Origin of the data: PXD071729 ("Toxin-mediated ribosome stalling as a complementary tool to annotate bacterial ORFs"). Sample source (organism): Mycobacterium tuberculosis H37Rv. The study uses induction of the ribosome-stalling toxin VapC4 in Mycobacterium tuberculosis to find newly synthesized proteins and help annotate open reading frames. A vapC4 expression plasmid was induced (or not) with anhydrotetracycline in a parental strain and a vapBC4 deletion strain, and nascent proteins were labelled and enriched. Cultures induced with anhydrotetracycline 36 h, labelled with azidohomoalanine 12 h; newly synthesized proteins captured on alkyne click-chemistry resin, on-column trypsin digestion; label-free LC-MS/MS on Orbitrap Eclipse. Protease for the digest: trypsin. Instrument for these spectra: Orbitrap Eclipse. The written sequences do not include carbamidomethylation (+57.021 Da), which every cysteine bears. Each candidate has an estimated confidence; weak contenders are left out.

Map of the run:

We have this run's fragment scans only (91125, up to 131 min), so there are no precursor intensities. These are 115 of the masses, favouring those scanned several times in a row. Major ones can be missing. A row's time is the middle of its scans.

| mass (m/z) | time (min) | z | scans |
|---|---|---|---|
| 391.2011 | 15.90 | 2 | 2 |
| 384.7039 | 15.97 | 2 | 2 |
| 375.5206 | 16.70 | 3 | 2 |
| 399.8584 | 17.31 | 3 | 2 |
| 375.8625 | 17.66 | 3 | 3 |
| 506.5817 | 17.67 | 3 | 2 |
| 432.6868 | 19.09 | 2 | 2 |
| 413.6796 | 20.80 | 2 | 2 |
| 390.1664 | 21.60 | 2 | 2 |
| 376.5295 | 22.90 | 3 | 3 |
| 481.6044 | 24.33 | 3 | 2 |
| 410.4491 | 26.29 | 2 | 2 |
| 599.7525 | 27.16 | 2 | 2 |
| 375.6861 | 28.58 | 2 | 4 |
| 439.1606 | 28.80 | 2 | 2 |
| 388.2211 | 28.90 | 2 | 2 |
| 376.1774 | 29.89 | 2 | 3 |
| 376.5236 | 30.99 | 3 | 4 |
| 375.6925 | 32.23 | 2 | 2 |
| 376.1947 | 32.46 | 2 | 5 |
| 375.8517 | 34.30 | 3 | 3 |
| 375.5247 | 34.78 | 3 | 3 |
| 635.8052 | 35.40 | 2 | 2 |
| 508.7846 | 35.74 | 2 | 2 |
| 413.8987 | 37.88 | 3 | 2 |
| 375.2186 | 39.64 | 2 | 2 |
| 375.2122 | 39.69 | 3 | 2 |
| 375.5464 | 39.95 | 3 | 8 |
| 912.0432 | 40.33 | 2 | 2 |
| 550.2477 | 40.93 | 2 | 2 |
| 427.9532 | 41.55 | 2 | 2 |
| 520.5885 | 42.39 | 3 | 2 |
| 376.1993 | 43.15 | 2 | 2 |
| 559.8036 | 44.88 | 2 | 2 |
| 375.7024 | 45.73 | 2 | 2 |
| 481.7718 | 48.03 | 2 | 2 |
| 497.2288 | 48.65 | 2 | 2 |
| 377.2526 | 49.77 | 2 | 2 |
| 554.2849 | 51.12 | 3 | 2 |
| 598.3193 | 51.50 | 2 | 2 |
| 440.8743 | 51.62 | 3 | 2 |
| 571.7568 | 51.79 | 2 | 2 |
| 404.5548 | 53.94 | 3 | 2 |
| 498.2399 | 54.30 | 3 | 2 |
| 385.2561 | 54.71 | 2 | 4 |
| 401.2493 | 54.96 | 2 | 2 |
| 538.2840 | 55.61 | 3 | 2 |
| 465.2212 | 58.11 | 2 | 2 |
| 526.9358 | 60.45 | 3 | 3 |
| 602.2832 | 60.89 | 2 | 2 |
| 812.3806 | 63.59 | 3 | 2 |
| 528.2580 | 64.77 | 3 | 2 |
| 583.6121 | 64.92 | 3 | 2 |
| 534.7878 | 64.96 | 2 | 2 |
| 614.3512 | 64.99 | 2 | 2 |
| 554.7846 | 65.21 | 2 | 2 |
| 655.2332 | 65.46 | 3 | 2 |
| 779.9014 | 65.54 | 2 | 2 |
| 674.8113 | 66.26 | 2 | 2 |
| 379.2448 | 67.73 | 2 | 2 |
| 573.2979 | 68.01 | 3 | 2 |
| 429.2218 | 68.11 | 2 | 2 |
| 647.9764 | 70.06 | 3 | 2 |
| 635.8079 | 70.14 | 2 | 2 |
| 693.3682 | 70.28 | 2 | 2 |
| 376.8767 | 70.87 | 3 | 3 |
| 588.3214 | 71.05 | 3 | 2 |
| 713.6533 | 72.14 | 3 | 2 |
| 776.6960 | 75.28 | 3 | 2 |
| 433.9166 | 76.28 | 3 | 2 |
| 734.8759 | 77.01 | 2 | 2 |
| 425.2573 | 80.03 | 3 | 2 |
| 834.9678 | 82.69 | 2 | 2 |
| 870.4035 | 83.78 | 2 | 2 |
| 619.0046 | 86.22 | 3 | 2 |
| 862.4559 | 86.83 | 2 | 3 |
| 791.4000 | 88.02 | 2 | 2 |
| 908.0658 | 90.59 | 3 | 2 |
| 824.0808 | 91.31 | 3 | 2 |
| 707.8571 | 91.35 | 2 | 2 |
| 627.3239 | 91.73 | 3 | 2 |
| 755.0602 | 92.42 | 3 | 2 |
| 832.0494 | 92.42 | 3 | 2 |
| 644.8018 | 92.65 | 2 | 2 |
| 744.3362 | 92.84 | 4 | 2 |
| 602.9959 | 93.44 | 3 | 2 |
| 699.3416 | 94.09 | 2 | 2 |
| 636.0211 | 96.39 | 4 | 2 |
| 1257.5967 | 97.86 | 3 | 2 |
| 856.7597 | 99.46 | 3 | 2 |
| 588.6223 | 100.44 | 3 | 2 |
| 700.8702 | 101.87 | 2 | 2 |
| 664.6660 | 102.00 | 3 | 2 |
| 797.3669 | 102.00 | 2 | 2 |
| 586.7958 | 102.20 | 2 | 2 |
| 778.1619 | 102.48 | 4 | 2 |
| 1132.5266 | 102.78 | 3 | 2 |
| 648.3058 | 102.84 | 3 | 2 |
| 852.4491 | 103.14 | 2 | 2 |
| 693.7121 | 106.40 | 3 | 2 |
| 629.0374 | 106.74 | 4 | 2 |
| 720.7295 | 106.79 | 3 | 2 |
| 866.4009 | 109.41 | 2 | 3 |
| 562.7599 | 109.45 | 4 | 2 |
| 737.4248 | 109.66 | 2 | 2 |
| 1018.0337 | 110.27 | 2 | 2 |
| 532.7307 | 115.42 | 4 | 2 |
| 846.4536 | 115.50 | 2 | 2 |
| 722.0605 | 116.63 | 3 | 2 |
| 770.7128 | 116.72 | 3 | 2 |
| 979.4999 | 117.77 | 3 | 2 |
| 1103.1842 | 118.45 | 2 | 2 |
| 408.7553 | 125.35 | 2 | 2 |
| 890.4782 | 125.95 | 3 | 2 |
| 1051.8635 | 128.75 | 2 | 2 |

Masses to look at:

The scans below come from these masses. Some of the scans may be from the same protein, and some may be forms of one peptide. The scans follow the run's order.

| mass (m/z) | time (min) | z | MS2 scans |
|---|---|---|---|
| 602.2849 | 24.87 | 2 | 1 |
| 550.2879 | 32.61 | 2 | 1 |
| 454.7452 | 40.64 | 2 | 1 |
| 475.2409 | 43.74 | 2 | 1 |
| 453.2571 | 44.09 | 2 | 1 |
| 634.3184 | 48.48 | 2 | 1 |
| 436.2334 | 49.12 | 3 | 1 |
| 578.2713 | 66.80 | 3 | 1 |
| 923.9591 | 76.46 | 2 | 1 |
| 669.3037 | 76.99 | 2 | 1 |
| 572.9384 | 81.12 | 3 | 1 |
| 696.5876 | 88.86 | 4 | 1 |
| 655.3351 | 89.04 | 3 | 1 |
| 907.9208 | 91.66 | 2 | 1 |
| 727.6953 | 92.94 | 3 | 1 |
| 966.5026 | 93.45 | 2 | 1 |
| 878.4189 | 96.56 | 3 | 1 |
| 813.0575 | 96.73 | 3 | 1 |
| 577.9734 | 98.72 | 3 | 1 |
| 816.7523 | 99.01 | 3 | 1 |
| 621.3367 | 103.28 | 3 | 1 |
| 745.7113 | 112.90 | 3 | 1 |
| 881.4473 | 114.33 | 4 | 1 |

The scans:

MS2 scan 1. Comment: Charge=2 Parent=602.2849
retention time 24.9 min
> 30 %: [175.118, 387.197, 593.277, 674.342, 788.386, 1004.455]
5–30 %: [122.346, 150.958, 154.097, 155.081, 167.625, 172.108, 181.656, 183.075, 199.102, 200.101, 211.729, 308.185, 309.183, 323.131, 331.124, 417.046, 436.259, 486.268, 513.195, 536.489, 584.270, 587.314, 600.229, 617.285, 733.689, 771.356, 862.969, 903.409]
Marked peaks: y1 = 175.118; y3 = 387.197; y4 = 486.268; y5 = 587.314; y6 = 674.342; y7 = 788.386; y8 = 903.409; y9 = 1004.455; b2 = 200.101; y7-NH3 = 771.356; b2-NH3 = 183.075; b5-NH3 = 513.195; b6-NH3 = 600.229; a2 = 172.108; parent-H2O++ = 593.277; internal TDN = 331.124
Putative peptide: QATDNSTVPDR - 99%

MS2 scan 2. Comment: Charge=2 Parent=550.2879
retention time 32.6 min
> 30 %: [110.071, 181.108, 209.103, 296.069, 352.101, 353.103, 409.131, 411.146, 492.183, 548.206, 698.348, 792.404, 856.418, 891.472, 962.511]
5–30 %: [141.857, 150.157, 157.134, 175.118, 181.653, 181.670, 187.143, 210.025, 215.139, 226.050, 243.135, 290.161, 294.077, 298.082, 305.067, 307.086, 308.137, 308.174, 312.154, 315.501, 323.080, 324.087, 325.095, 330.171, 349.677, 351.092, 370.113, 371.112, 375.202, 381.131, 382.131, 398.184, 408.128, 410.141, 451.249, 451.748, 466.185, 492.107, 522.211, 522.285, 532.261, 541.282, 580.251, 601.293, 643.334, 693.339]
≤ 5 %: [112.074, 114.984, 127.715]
Marked peaks: y1 = 175.118; y5 = 580.251; y6 = 693.339; y7 = 792.404; y8 = 891.472; y9 = 962.511; b2 = 209.103; b3 = 308.174; b3-H2O = 290.161; a2 = 181.108; parent-H2O++ = 541.282; H immonium = 110.071
Putative peptide: HAVVICTGSR - 99%

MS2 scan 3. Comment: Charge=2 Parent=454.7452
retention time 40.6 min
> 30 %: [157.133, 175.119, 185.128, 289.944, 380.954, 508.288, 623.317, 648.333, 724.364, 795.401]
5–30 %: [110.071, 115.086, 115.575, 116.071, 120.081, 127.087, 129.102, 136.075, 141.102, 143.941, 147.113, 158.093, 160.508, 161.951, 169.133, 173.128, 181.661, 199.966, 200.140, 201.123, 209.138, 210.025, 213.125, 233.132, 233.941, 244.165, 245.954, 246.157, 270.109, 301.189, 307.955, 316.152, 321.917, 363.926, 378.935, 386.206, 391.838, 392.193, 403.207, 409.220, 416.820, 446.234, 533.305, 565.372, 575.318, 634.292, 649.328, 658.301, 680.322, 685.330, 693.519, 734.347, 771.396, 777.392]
Marked peaks: y1 = 175.119; y2 = 246.157; y3 = 409.220; y4 = 508.288; y5 = 623.317; y6 = 724.364; y7 = 795.401; b2 = 185.128; y1-NH3 = 158.093; y3-NH3 = 392.193; y7-H2O = 777.392; a2 = 157.133; parent-NH3++ = 446.234; internal TDV = 316.152; Y immonium = 136.075
Putative peptide: IATDVYAR - 99%

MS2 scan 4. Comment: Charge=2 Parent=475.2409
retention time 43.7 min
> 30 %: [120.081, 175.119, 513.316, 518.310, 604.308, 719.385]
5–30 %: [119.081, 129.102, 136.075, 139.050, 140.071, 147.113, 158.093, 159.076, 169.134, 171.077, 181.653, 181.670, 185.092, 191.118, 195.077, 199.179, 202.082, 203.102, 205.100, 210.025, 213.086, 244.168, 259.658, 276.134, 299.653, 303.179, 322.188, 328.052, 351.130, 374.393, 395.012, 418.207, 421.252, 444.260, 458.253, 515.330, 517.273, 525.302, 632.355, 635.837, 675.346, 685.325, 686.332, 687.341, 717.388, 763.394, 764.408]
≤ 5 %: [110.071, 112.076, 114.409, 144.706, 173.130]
Marked peaks: y1 = 175.119; y2 = 322.188; y3 = 421.252; y4 = 518.310; y4++ = 259.658; y5 = 632.355; y6 = 719.385; y1-NH3 = 158.093; b2-H2O = 213.086; a2 = 203.102; F immonium = 120.081
Putative peptide: ETSNPVFR - 99%

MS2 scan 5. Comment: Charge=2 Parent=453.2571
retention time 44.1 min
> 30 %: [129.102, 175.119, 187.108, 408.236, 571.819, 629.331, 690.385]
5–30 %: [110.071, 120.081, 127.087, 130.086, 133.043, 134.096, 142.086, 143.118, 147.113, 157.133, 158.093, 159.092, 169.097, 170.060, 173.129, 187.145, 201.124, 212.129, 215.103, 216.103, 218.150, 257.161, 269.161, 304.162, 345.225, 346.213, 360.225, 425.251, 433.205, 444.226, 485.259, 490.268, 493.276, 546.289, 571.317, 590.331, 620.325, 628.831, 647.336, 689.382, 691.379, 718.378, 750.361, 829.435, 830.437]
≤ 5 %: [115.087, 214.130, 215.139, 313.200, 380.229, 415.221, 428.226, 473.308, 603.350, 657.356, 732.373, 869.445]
Marked peaks: none made
Putative peptide: unidentified

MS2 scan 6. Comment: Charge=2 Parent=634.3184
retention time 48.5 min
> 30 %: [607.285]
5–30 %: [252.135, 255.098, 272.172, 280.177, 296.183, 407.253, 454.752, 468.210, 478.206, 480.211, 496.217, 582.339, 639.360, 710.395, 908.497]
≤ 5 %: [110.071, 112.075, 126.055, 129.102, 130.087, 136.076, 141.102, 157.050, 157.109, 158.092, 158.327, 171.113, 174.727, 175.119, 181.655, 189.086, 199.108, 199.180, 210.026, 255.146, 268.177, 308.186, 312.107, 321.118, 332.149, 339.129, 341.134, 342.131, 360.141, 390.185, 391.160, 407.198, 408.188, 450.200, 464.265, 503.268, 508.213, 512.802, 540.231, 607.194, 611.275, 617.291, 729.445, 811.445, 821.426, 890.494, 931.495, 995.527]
Marked peaks: y1 = 175.119; y2 = 272.172; y6 = 582.339; y7 = 639.360; y8 = 710.395; y9 = 811.445; y10 = 908.497; y10++ = 454.752; y11 = 995.527; b3 = 360.141; y1-H2O = 157.109; y1-NH3 = 158.092; y2-NH3 = 255.146; y10-H2O = 890.494; b2-H2O = 255.098; b3-H2O = 342.131; b5-H2O = 540.231; b6-H2O = 611.275; a3 = 332.149
Putative peptide: [Acetyl]-TESPTAGPGGVPR - 99%

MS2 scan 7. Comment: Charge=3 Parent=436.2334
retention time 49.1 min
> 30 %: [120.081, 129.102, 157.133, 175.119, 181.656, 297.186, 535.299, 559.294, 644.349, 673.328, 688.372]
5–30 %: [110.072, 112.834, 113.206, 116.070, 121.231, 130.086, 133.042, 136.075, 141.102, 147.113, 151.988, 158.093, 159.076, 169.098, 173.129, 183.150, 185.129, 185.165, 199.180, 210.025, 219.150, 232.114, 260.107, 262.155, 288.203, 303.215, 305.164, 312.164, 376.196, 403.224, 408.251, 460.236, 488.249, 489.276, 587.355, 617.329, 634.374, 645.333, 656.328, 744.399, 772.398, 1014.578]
Marked peaks: y1 = 175.119; y4 = 535.299; y5 = 634.374; b4 = 488.249; b5 = 559.294; b6 = 673.328; b7 = 772.398; y1-NH3 = 158.093; y2-NH3 = 305.164; a6 = 645.333; a7 = 744.399; F immonium = 120.081
Putative peptide: TRTEANVVNFR - 99%

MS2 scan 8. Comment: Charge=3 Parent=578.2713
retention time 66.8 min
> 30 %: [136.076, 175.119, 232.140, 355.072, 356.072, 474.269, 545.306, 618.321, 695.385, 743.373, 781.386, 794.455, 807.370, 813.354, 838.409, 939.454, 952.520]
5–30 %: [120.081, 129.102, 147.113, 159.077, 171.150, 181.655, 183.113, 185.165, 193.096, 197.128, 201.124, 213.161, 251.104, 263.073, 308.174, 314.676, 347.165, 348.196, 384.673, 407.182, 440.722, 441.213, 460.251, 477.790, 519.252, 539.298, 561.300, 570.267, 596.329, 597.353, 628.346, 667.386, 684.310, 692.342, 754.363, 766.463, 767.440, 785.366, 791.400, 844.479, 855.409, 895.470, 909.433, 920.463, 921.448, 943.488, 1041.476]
Marked peaks: y1 = 175.119; y4 = 474.269; y5 = 545.306; y6 = 692.342; y7 = 807.370; y8 = 920.463; b3 = 308.174; b5 = 570.267; b6 = 684.310; b7 = 813.354; b7++ = 407.182; b9 = 1041.476; y6-CH4SO = 628.346; y7-CH4SO = 743.373; a7 = 785.366; F immonium = 120.081
Putative peptide: IGHFDNEIDM[Oxidation]AGLER - 99%

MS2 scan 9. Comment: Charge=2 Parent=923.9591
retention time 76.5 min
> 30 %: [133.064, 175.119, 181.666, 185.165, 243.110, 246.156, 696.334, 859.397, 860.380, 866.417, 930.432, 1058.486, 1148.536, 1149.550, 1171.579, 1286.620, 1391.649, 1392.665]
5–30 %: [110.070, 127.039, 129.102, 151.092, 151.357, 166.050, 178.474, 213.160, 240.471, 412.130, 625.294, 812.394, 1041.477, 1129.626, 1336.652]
Marked peaks: y1 = 175.119; y2 = 246.156; y5 = 625.294; y6 = 696.334; y7 = 859.397; y8 = 930.432; y9 = 1058.486; y10 = 1171.579; y12 = 1391.649; b2 = 213.160; y9-NH3 = 1041.477; a2 = 185.165; internal NQ = 243.110
Putative peptide: LVNQGYIQAYAYTDAR at M+1 - 95%

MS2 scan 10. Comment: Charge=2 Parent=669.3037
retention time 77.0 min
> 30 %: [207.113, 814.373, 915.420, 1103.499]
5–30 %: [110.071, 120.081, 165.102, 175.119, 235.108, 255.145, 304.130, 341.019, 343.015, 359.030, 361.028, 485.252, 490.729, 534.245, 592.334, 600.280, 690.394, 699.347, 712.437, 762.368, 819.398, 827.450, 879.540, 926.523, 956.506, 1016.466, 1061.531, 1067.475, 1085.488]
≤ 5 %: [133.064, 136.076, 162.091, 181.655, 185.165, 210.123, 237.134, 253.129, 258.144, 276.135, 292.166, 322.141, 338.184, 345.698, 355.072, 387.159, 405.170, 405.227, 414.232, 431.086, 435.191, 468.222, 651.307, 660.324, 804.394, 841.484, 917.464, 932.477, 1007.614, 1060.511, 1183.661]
Marked peaks: y1 = 175.119; y2 = 338.184; y3 = 485.252; y4 = 600.280; y5 = 699.347; y6 = 814.373; y7 = 915.420; y8 = 1016.466; y9 = 1103.499; b2 = 235.108; b3 = 322.141; y3-NH3 = 468.222; y9-H2O = 1085.488; b3-H2O = 304.130; a2 = 207.113; F immonium = 120.081; Y immonium = 136.076
Putative peptide: SFSTTDVDFYR - 99%

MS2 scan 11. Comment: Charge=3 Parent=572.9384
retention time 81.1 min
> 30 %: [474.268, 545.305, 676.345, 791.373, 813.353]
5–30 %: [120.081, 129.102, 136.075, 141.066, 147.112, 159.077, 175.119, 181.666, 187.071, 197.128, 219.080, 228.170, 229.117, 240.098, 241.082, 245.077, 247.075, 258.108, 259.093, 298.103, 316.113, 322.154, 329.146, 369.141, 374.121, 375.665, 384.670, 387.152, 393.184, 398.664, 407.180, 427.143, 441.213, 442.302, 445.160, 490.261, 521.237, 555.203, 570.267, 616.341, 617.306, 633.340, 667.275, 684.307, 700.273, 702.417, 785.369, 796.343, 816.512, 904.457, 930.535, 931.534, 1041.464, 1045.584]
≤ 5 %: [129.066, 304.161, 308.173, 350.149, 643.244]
Compared with scan 8, this peptide measures about 16.00 Da lighter. The peaks in common include scan 8's b5, b6, b7, b7++, b9, y1, y4 and y5. Moved by the same mass: scan 8's y6 to 676.345, y7 to 791.373, y8 to 904.457.
Marked peaks: y1 = 175.119; y2 = 304.161; y4 = 474.268; y5 = 545.305; y6 = 676.345; y7 = 791.373; y8 = 904.457; b3 = 308.173; b5 = 570.267; b6 = 684.307; b7 = 813.353; b7++ = 407.180; b9 = 1041.464; b9++ = 521.237; b7-NH3++ = 398.664; internal AG = 129.066; internal DM-CO = 219.080; internal ID = 229.117; internal DM = 247.075; F immonium = 120.081
Putative peptide: IGHFDNEIDMAGLER - 99%

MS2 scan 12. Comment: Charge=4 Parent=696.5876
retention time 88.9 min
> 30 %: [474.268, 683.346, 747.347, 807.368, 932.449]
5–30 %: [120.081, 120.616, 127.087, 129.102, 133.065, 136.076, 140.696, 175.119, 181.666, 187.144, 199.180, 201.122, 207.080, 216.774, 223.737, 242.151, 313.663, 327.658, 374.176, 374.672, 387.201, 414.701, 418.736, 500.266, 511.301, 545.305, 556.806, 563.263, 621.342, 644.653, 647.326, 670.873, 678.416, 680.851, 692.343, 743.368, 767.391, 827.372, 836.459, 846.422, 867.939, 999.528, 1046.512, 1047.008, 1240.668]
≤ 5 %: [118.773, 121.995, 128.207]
Compared with scan 8, this peptide measures about 1050.53 Da heavier. Shared peaks include that scan's y1, y4, y5, y6 and y7. Moved by the same mass, divided by the ion's charge: that scan's b7++ to 932.449 (b17++ here).
Marked peaks: y1 = 175.119; y4 = 474.268; y5 = 545.305; y6 = 692.343; y7 = 807.368; b6++ = 327.658; b7 = 767.391; b16++ = 867.939; b17++ = 932.449; b19++ = 1046.512; y7-CH4SO = 743.368; internal AGL = 242.151; F immonium = 120.081; b19++ isotope = 1047.008
Putative peptide: AMKDHAILGNIGHFDNEIDM[Oxidation]AGLER - 90%

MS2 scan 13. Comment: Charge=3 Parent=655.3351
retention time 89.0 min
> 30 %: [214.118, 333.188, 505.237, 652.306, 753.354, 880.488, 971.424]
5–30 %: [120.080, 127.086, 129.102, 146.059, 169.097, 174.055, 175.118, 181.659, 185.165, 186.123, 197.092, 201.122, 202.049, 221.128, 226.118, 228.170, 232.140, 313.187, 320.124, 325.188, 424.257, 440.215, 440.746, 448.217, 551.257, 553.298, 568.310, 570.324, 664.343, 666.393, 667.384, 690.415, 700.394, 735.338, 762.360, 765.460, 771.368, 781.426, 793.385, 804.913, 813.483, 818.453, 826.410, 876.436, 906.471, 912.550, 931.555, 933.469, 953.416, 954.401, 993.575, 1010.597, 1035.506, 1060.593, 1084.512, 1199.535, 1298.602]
Marked peaks: y1 = 175.118; y2 = 232.140; y3 = 333.188; y4 = 448.217; y5 = 505.237; y6 = 652.306; y7 = 753.354; y8 = 971.424; y9 = 1084.512; y10 = 1199.535; y11 = 1298.602; y13++ = 762.360; y14++ = 826.410; b2 = 214.118; b3 = 313.187; b6 = 666.393; b7 = 765.460; b8 = 880.488; b8++ = 440.746; b9 = 993.575; y7-H2O = 735.338; y8-H2O = 953.416; y8-NH3 = 954.401; b2-NH3 = 197.092; b4-NH3 = 424.257; b6-NH3++ = 325.188; a2 = 186.123; internal PQ = 226.118; internal VK = 228.170; internal W[Dioxidation]T = 320.124; internal PQVD = 440.215; internal PQVDL = 553.298; internal PQVDLW[Dioxidation] = 771.368; F immonium = 120.080
Putative peptide: VNVKPQVDLW[Dioxidation]TFGDTGR - 90%

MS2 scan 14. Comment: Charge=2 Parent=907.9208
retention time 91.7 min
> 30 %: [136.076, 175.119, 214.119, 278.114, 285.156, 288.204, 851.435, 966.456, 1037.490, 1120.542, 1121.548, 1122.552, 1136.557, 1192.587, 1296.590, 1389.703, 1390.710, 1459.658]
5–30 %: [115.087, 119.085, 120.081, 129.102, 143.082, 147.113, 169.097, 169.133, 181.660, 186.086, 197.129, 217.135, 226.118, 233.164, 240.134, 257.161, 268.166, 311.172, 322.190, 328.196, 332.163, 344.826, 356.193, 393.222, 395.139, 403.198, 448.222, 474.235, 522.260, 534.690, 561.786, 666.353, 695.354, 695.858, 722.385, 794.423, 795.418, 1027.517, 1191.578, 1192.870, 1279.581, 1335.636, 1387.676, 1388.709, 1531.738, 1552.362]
Marked peaks: y1 = 175.119; y2 = 322.190; y3 = 393.222; y4 = 522.260; y6 = 722.385; y7 = 851.435; y8 = 966.456; y9 = 1037.490; y10 = 1136.557; y11 = 1296.590; y12 = 1459.658; b2 = 143.082; b3 = 214.119; b4 = 285.156; b5 = 356.193; y11-NH3 = 1279.581; a2 = 115.087; a4 = 257.161; a5 = 328.196; internal AYC = 395.139; F immonium = 120.081; Y immonium = 136.076
Putative peptide: AAAAAYCVADESIEAFR - 99%

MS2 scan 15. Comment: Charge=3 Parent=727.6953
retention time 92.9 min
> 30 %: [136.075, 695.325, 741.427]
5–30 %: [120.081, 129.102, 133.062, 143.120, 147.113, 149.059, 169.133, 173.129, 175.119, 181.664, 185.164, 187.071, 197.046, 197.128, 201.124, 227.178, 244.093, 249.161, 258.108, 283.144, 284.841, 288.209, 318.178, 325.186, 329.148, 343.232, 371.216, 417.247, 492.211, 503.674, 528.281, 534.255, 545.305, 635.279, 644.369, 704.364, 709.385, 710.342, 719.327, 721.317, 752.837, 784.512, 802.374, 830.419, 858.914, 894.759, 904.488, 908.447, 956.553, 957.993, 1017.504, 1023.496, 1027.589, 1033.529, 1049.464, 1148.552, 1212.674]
Marked peaks: y1 = 147.113; y3 = 318.178; y4 = 417.247; y5 = 545.305; y6 = 644.369; y7 = 741.427; y7++ = 371.216; y8 = 904.488; y9 = 1033.529; b2 = 187.071; b3 = 258.108; b4 = 329.148; b5 = 492.211; b7 = 704.364; b10 = 1049.464; b11 = 1148.552; y1-H2O = 129.102; y5-NH3 = 528.281; internal PV-CO = 169.133; internal TV-CO = 173.129; internal PV = 197.128; internal TV = 201.124; internal PVQ = 325.186; Y immonium = 136.075
Putative peptide: ADAAYLVDETVEYPVQVNGK - 99%

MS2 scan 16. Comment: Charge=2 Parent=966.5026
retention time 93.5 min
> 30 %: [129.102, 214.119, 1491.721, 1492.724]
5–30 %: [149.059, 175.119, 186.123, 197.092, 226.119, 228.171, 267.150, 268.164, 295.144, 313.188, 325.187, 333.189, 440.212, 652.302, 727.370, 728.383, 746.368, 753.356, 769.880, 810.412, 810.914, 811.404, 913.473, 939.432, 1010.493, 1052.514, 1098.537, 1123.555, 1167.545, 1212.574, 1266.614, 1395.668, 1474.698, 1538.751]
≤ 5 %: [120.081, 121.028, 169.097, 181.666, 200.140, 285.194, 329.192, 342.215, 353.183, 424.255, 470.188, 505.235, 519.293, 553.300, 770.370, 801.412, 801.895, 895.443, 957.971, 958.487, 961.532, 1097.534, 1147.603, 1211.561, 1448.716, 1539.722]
Relative to scan 13, the neutral mass is about 31.99 Da lighter. Recurring here: scan 13's b2, b3, y1, y3, y5, y6 and y7. Shifted by that mass, divided by the ion's charge: scan 13's y8 to 939.432, y9 to 1052.514, y10 to 1167.545, y11 to 1266.614, y13++ to 746.368.
Marked peaks: y1 = 175.119; y3 = 333.189; y5 = 505.235; y6 = 652.302; y7 = 753.356; y8 = 939.432; y9 = 1052.514; y10 = 1167.545; y11 = 1266.614; y13 = 1491.721; y13++ = 746.368; y14++ = 810.412; b2 = 214.119; b3 = 313.188; y13-NH3 = 1474.698; y14-H2O++ = 801.412; y14-NH3++ = 801.895; b2-NH3 = 197.092; b4-NH3 = 424.255; a2 = 186.123; a3 = 285.194; internal PQ = 226.119; internal VK = 228.171; internal PQV = 325.187; internal NVK = 342.215; internal PQVD = 440.212; internal PQVDL = 553.300; F immonium = 120.081; y14++ isotope = 810.914; y13 isotope = 1492.724
Putative peptide: VNVKPQVDLWTFGDTGR - 99%

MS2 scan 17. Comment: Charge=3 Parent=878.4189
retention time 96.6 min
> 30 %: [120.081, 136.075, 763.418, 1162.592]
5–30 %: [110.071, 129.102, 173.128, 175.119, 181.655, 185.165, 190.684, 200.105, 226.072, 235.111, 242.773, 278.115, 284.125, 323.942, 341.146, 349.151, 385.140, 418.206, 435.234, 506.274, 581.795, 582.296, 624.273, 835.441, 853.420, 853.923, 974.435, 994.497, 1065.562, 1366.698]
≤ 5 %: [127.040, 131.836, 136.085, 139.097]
Marked peaks: y1 = 175.119; y3 = 435.234; y4 = 506.274; y8 = 994.497; y10 = 1162.592; y10++ = 581.795; y12 = 1366.698; b3 = 278.115; b4 = 349.151; b6 = 624.273; y3-NH3 = 418.206; internal AQ = 200.105; internal PAD = 284.125; F immonium = 120.081; Y immonium = 136.075; y10++ isotope = 582.296
Putative peptide: GGYAQFGTGTAQQGFPADPYLAPYR - 90%

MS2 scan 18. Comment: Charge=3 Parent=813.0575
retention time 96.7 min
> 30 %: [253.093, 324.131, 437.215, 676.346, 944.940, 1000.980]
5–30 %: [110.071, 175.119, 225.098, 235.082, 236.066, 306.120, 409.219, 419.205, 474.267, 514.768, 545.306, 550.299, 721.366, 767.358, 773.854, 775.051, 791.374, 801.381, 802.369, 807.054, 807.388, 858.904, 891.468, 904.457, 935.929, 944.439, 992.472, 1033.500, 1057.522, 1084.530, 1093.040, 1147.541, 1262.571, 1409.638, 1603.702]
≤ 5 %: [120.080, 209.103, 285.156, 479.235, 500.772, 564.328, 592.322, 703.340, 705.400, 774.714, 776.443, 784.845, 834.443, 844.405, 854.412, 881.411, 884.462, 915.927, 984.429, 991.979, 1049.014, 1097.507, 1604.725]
Against scan 11, this peptide measures about 720.36 Da heavier. Recurring here: scan 11's y1, y4, y5, y6, y7 and y8. Shifted by that mass, divided by the ion's charge: scan 11's b7++ to 767.358 (b14++ here), b9++ to 881.411 (b16++ here).
Marked peaks: y1 = 175.119; y4 = 474.267; y5 = 545.306; y6 = 676.346; y7 = 791.374; y8 = 904.457; y9 = 1033.500; y10 = 1147.541; y11 = 1262.571; y12 = 1409.638; y13++ = 773.854; y14++ = 802.369; y15++ = 858.904; y16++ = 915.927; y17++ = 944.439; y18++ = 1000.980; y19++ = 1057.522; y20++ = 1093.040; y21+++ = 774.714; b2 = 253.093; b3 = 324.131; b4 = 437.215; b5 = 550.299; b7 = 721.366; b8 = 834.443; b9 = 891.468; b10++ = 514.768; b14++ = 767.358; b16++ = 881.411; y17-NH3++ = 935.929; y18-H2O++ = 991.979; y18-NH3++ = 992.472; y19-NH3++ = 1049.014; y20-NH3++ = 1084.530; b2-H2O = 235.082; b3-H2O = 306.120; b4-H2O = 419.205; a2 = 225.098; a4 = 409.219; parent-H2O+++ = 807.054; parent-NH3+++ = 807.388; internal HA = 209.103; internal LGN = 285.156; H immonium = 110.071; F immonium = 120.080; y21+++ isotope = 775.051; y17++ isotope = 944.940
Putative peptide: DHAILGNIGHFDNEIDMAGLER - 99%

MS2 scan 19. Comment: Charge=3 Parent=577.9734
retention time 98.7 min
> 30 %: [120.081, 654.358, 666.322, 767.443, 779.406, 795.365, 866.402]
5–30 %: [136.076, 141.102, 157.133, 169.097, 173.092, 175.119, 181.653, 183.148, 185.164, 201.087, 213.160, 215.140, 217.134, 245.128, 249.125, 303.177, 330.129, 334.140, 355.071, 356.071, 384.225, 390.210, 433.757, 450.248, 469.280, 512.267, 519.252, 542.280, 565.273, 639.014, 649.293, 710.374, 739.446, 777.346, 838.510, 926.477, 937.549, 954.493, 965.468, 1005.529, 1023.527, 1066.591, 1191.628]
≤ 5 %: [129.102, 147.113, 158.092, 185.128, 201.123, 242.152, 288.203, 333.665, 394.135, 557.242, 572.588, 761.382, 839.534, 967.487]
Marked peaks: y1 = 175.119; y3 = 303.177; y4 = 390.210; y5 = 519.252; y6 = 666.322; y6++ = 333.665; y7 = 795.365; y8 = 866.402; y9 = 965.468; b6 = 654.358; b7 = 767.443; b7++ = 384.225; b8++ = 433.757; b9 = 937.549; b9++ = 469.280; b10 = 1066.591; b15++ = 779.406; y1-NH3 = 158.092; y6-NH3 = 649.293; a7 = 739.446; internal AE-CO = 173.092; internal AE = 201.087; internal IS = 201.123; F immonium = 120.081
Putative peptide: ARPISELVAEFESGAR - 99%
Probable second peptide in the scan: LVEEAPAPFLTDFQR/3 at m/z 578.30, with b2 = 213.160; y3 = 450.248; b5 = 542.280; y4 = 565.273; b7 = 710.374; y7 = 926.477; b9 = 954.493; y8 = 1023.527

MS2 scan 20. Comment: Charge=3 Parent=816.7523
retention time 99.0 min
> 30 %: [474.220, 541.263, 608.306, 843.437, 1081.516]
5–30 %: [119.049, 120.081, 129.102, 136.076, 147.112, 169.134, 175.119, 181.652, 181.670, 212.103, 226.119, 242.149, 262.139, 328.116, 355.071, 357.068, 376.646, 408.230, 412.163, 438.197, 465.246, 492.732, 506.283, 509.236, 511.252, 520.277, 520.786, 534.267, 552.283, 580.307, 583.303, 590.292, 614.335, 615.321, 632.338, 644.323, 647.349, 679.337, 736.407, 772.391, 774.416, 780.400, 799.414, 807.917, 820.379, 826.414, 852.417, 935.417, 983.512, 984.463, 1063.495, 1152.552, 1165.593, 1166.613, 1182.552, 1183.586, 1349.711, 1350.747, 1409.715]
Marked peaks: y1 = 147.112; y2 = 262.139; y4 = 474.220; y6 = 644.323; y8 = 772.391; y10 = 984.463; y10++ = 492.732; y11 = 1081.516; y11++ = 541.263; y12 = 1152.552; b6 = 632.338; b8 = 843.437; y1-H2O = 129.102; y11-H2O = 1063.495; b6-H2O = 614.335; b6-NH3 = 615.321; b8-NH3 = 826.414; b12-H2O = 1165.593; b14-H2O = 1349.711; internal PN = 212.103; internal AAV = 242.149; internal PDD = 328.116; internal PPDGA = 438.197; internal PNPVG = 465.246; internal PPDGAA = 509.236; internal PDGAAV = 511.252; F immonium = 120.081
Putative peptide: LGTFNVPNPVGSLAPPDGAAVPDDK - 90%

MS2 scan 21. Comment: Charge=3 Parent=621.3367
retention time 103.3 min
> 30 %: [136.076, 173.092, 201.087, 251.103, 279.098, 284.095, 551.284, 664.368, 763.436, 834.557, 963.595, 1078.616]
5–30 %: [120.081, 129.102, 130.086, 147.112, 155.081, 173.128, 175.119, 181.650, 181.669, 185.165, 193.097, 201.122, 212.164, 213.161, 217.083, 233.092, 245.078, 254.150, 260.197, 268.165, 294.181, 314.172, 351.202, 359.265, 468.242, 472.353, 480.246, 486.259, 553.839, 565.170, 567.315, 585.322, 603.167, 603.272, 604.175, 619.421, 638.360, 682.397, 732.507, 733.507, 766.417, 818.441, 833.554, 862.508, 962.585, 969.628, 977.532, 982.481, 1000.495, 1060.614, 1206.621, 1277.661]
Marked peaks: y1 = 147.112; y2 = 294.181; y3 = 351.202; y4 = 480.246; y5 = 551.284; y6 = 664.368; y7 = 763.436; y8 = 862.508; y9 = 977.532; y13 = 1277.661; b2 = 201.087; b3 = 314.172; b5 = 486.259; b6 = 585.322; b11 = 1000.495; y1-H2O = 129.102; y1-NH3 = 130.086; b5-H2O = 468.242; b6-H2O = 567.315; b7-H2O = 638.360; b9-H2O = 766.417; b11-H2O = 982.481; a2 = 173.092; internal TV-CO = 173.128; internal VL-CO = 185.165; internal TV = 201.122; internal VL = 213.161; internal TD = 217.083; F immonium = 120.081
Putative peptide: AELATVAGATDVVLAEGFK - 99%
Probable second peptide in the scan: YDETLFLVLK/2 at m/z 620.85, with y2 = 260.197; b2 = 279.098; y3 = 359.265; y4 = 472.353; y5 = 619.421; y6 = 732.507; y7 = 833.554

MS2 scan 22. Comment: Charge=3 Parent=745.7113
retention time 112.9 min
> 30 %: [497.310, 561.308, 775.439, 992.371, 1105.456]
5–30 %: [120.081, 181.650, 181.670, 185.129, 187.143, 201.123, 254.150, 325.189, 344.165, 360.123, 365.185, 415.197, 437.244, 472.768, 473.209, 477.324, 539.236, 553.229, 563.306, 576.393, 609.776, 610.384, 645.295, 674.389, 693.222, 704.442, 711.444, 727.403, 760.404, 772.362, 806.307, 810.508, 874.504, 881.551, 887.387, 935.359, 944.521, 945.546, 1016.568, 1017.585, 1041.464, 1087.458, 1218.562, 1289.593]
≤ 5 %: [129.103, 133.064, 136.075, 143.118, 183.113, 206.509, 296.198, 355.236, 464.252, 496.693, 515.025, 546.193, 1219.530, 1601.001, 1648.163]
Marked peaks: none made
Putative peptide: unassigned
Several fragments fit a peptide of similar m/z: M[Oxidation]SDPDMIEGIIAAVTIPVM[Oxidation]AK/3 at m/z 745.38, with y3 = 365.185; y4 = 464.252; y5 = 561.308; y6 = 674.389; b6 = 693.222; y7 = 775.439; b7 = 806.307; y8 = 874.504; y9 = 945.546; b9 = 992.371; b10 = 1105.456

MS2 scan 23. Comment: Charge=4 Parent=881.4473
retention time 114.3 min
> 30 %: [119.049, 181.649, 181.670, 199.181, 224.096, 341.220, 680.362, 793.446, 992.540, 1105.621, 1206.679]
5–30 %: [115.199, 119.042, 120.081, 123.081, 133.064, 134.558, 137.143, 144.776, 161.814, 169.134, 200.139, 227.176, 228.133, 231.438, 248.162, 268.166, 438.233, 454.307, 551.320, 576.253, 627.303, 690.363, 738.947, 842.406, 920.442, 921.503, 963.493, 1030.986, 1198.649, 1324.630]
Marked peaks: y2 = 248.162; y3 = 438.233; y4 = 551.320; y5 = 680.362; y6 = 793.446; y7 = 921.503; y8 = 992.540; y9 = 1105.621; y10 = 1206.679; b2 = 227.176; b3 = 341.220; b4 = 454.307; b18-NH3++ = 920.442; a2 = 199.181; internal LN-CO = 200.139; internal LN = 228.133; F immonium = 120.081
Putative peptide: LLNLGNATGHPSFVM[Oxidation]SNSFANQTIAQIELW[Trp->Kynurenin]TK - 40%

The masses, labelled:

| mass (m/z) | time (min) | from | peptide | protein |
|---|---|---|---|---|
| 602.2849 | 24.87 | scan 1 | QATDNSTVPDR | lpdB |
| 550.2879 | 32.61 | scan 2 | HAVVICTGSR | lpdB |
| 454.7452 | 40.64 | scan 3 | IATDVYAR | leuS |
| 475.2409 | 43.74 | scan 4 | ETSNPVFR | Probable conserved transmembrane protein (O53420) |
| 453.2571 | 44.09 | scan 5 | unlabelled | - |
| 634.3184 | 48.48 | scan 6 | [Acetyl]-TESPTAGPGGVPR | leuS |
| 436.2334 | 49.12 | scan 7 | TRTEANVVNFR | leuS |
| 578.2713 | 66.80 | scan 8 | IGHFDNEIDM[Oxidation]AGLER | ahcY |
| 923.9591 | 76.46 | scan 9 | LVNQGYIQAYAYTDAR at M+1 | leuS |
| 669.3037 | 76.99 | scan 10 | SFSTTDVDFYR | leuS |
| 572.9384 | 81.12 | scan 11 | IGHFDNEIDMAGLER | ahcY |
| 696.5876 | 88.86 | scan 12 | AMKDHAILGNIGHFDNEIDM[Oxidation]AGLER | ahcY |
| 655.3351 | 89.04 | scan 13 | VNVKPQVDLW[Dioxidation]TFGDTGR | ahcY |
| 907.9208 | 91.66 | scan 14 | AAAAAYCVADESIEAFR | Possible conserved membrane or secreted protein (O33272) |
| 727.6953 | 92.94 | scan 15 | ADAAYLVDETVEYPVQVNGK | leuS |
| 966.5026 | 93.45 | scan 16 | VNVKPQVDLWTFGDTGR | ahcY |
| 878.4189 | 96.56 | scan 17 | GGYAQFGTGTAQQGFPADPYLAPYR | Probable conserved transmembrane protein (O53420) |
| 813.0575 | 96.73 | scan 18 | DHAILGNIGHFDNEIDMAGLER | ahcY |
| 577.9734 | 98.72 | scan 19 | ARPISELVAEFESGAR | leuS |
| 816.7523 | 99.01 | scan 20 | LGTFNVPNPVGSLAPPDGAAVPDDK | leuS |
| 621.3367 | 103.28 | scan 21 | AELATVAGATDVVLAEGFK | fadB4 |
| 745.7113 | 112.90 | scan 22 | unlabelled | - |
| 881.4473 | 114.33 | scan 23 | LLNLGNATGHPSFVM[Oxidation]SNSFANQTIAQIELW[Trp->Kynurenin]TK (only a guess) | ahcY, if the peptide is right |

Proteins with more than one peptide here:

- Scans 1 and 2: 2 peptides of Probable oxidoreductase (lpdB, I6Y4U4). These scans cover residues 155-164 and 183-193 of its 499 residues.
- Scans 3, 6, 7, 9, 10, 15, 19 and 20: 8 peptides of Leucine--tRNA ligase (leuS, P9WFV1). These scans cover residues 2-14, 46-70, 94-101, 136-146, 161-171, 192-207, 691-706 and 900-919 of its 969 residues.
- Scans 4 and 17: 2 peptides of Probable conserved transmembrane protein (Rv1072, O53420). These scans cover residues 3-10 and 17-41 of its 278 residues.
- Scans 8, 11, 12, 13, 16 and 18: 4 peptides of Adenosylhomocysteinase (ahcY, P9WGV3). These scans cover residues 351-375 and 381-397 of its 495 residues. Scan 23 may belong here too.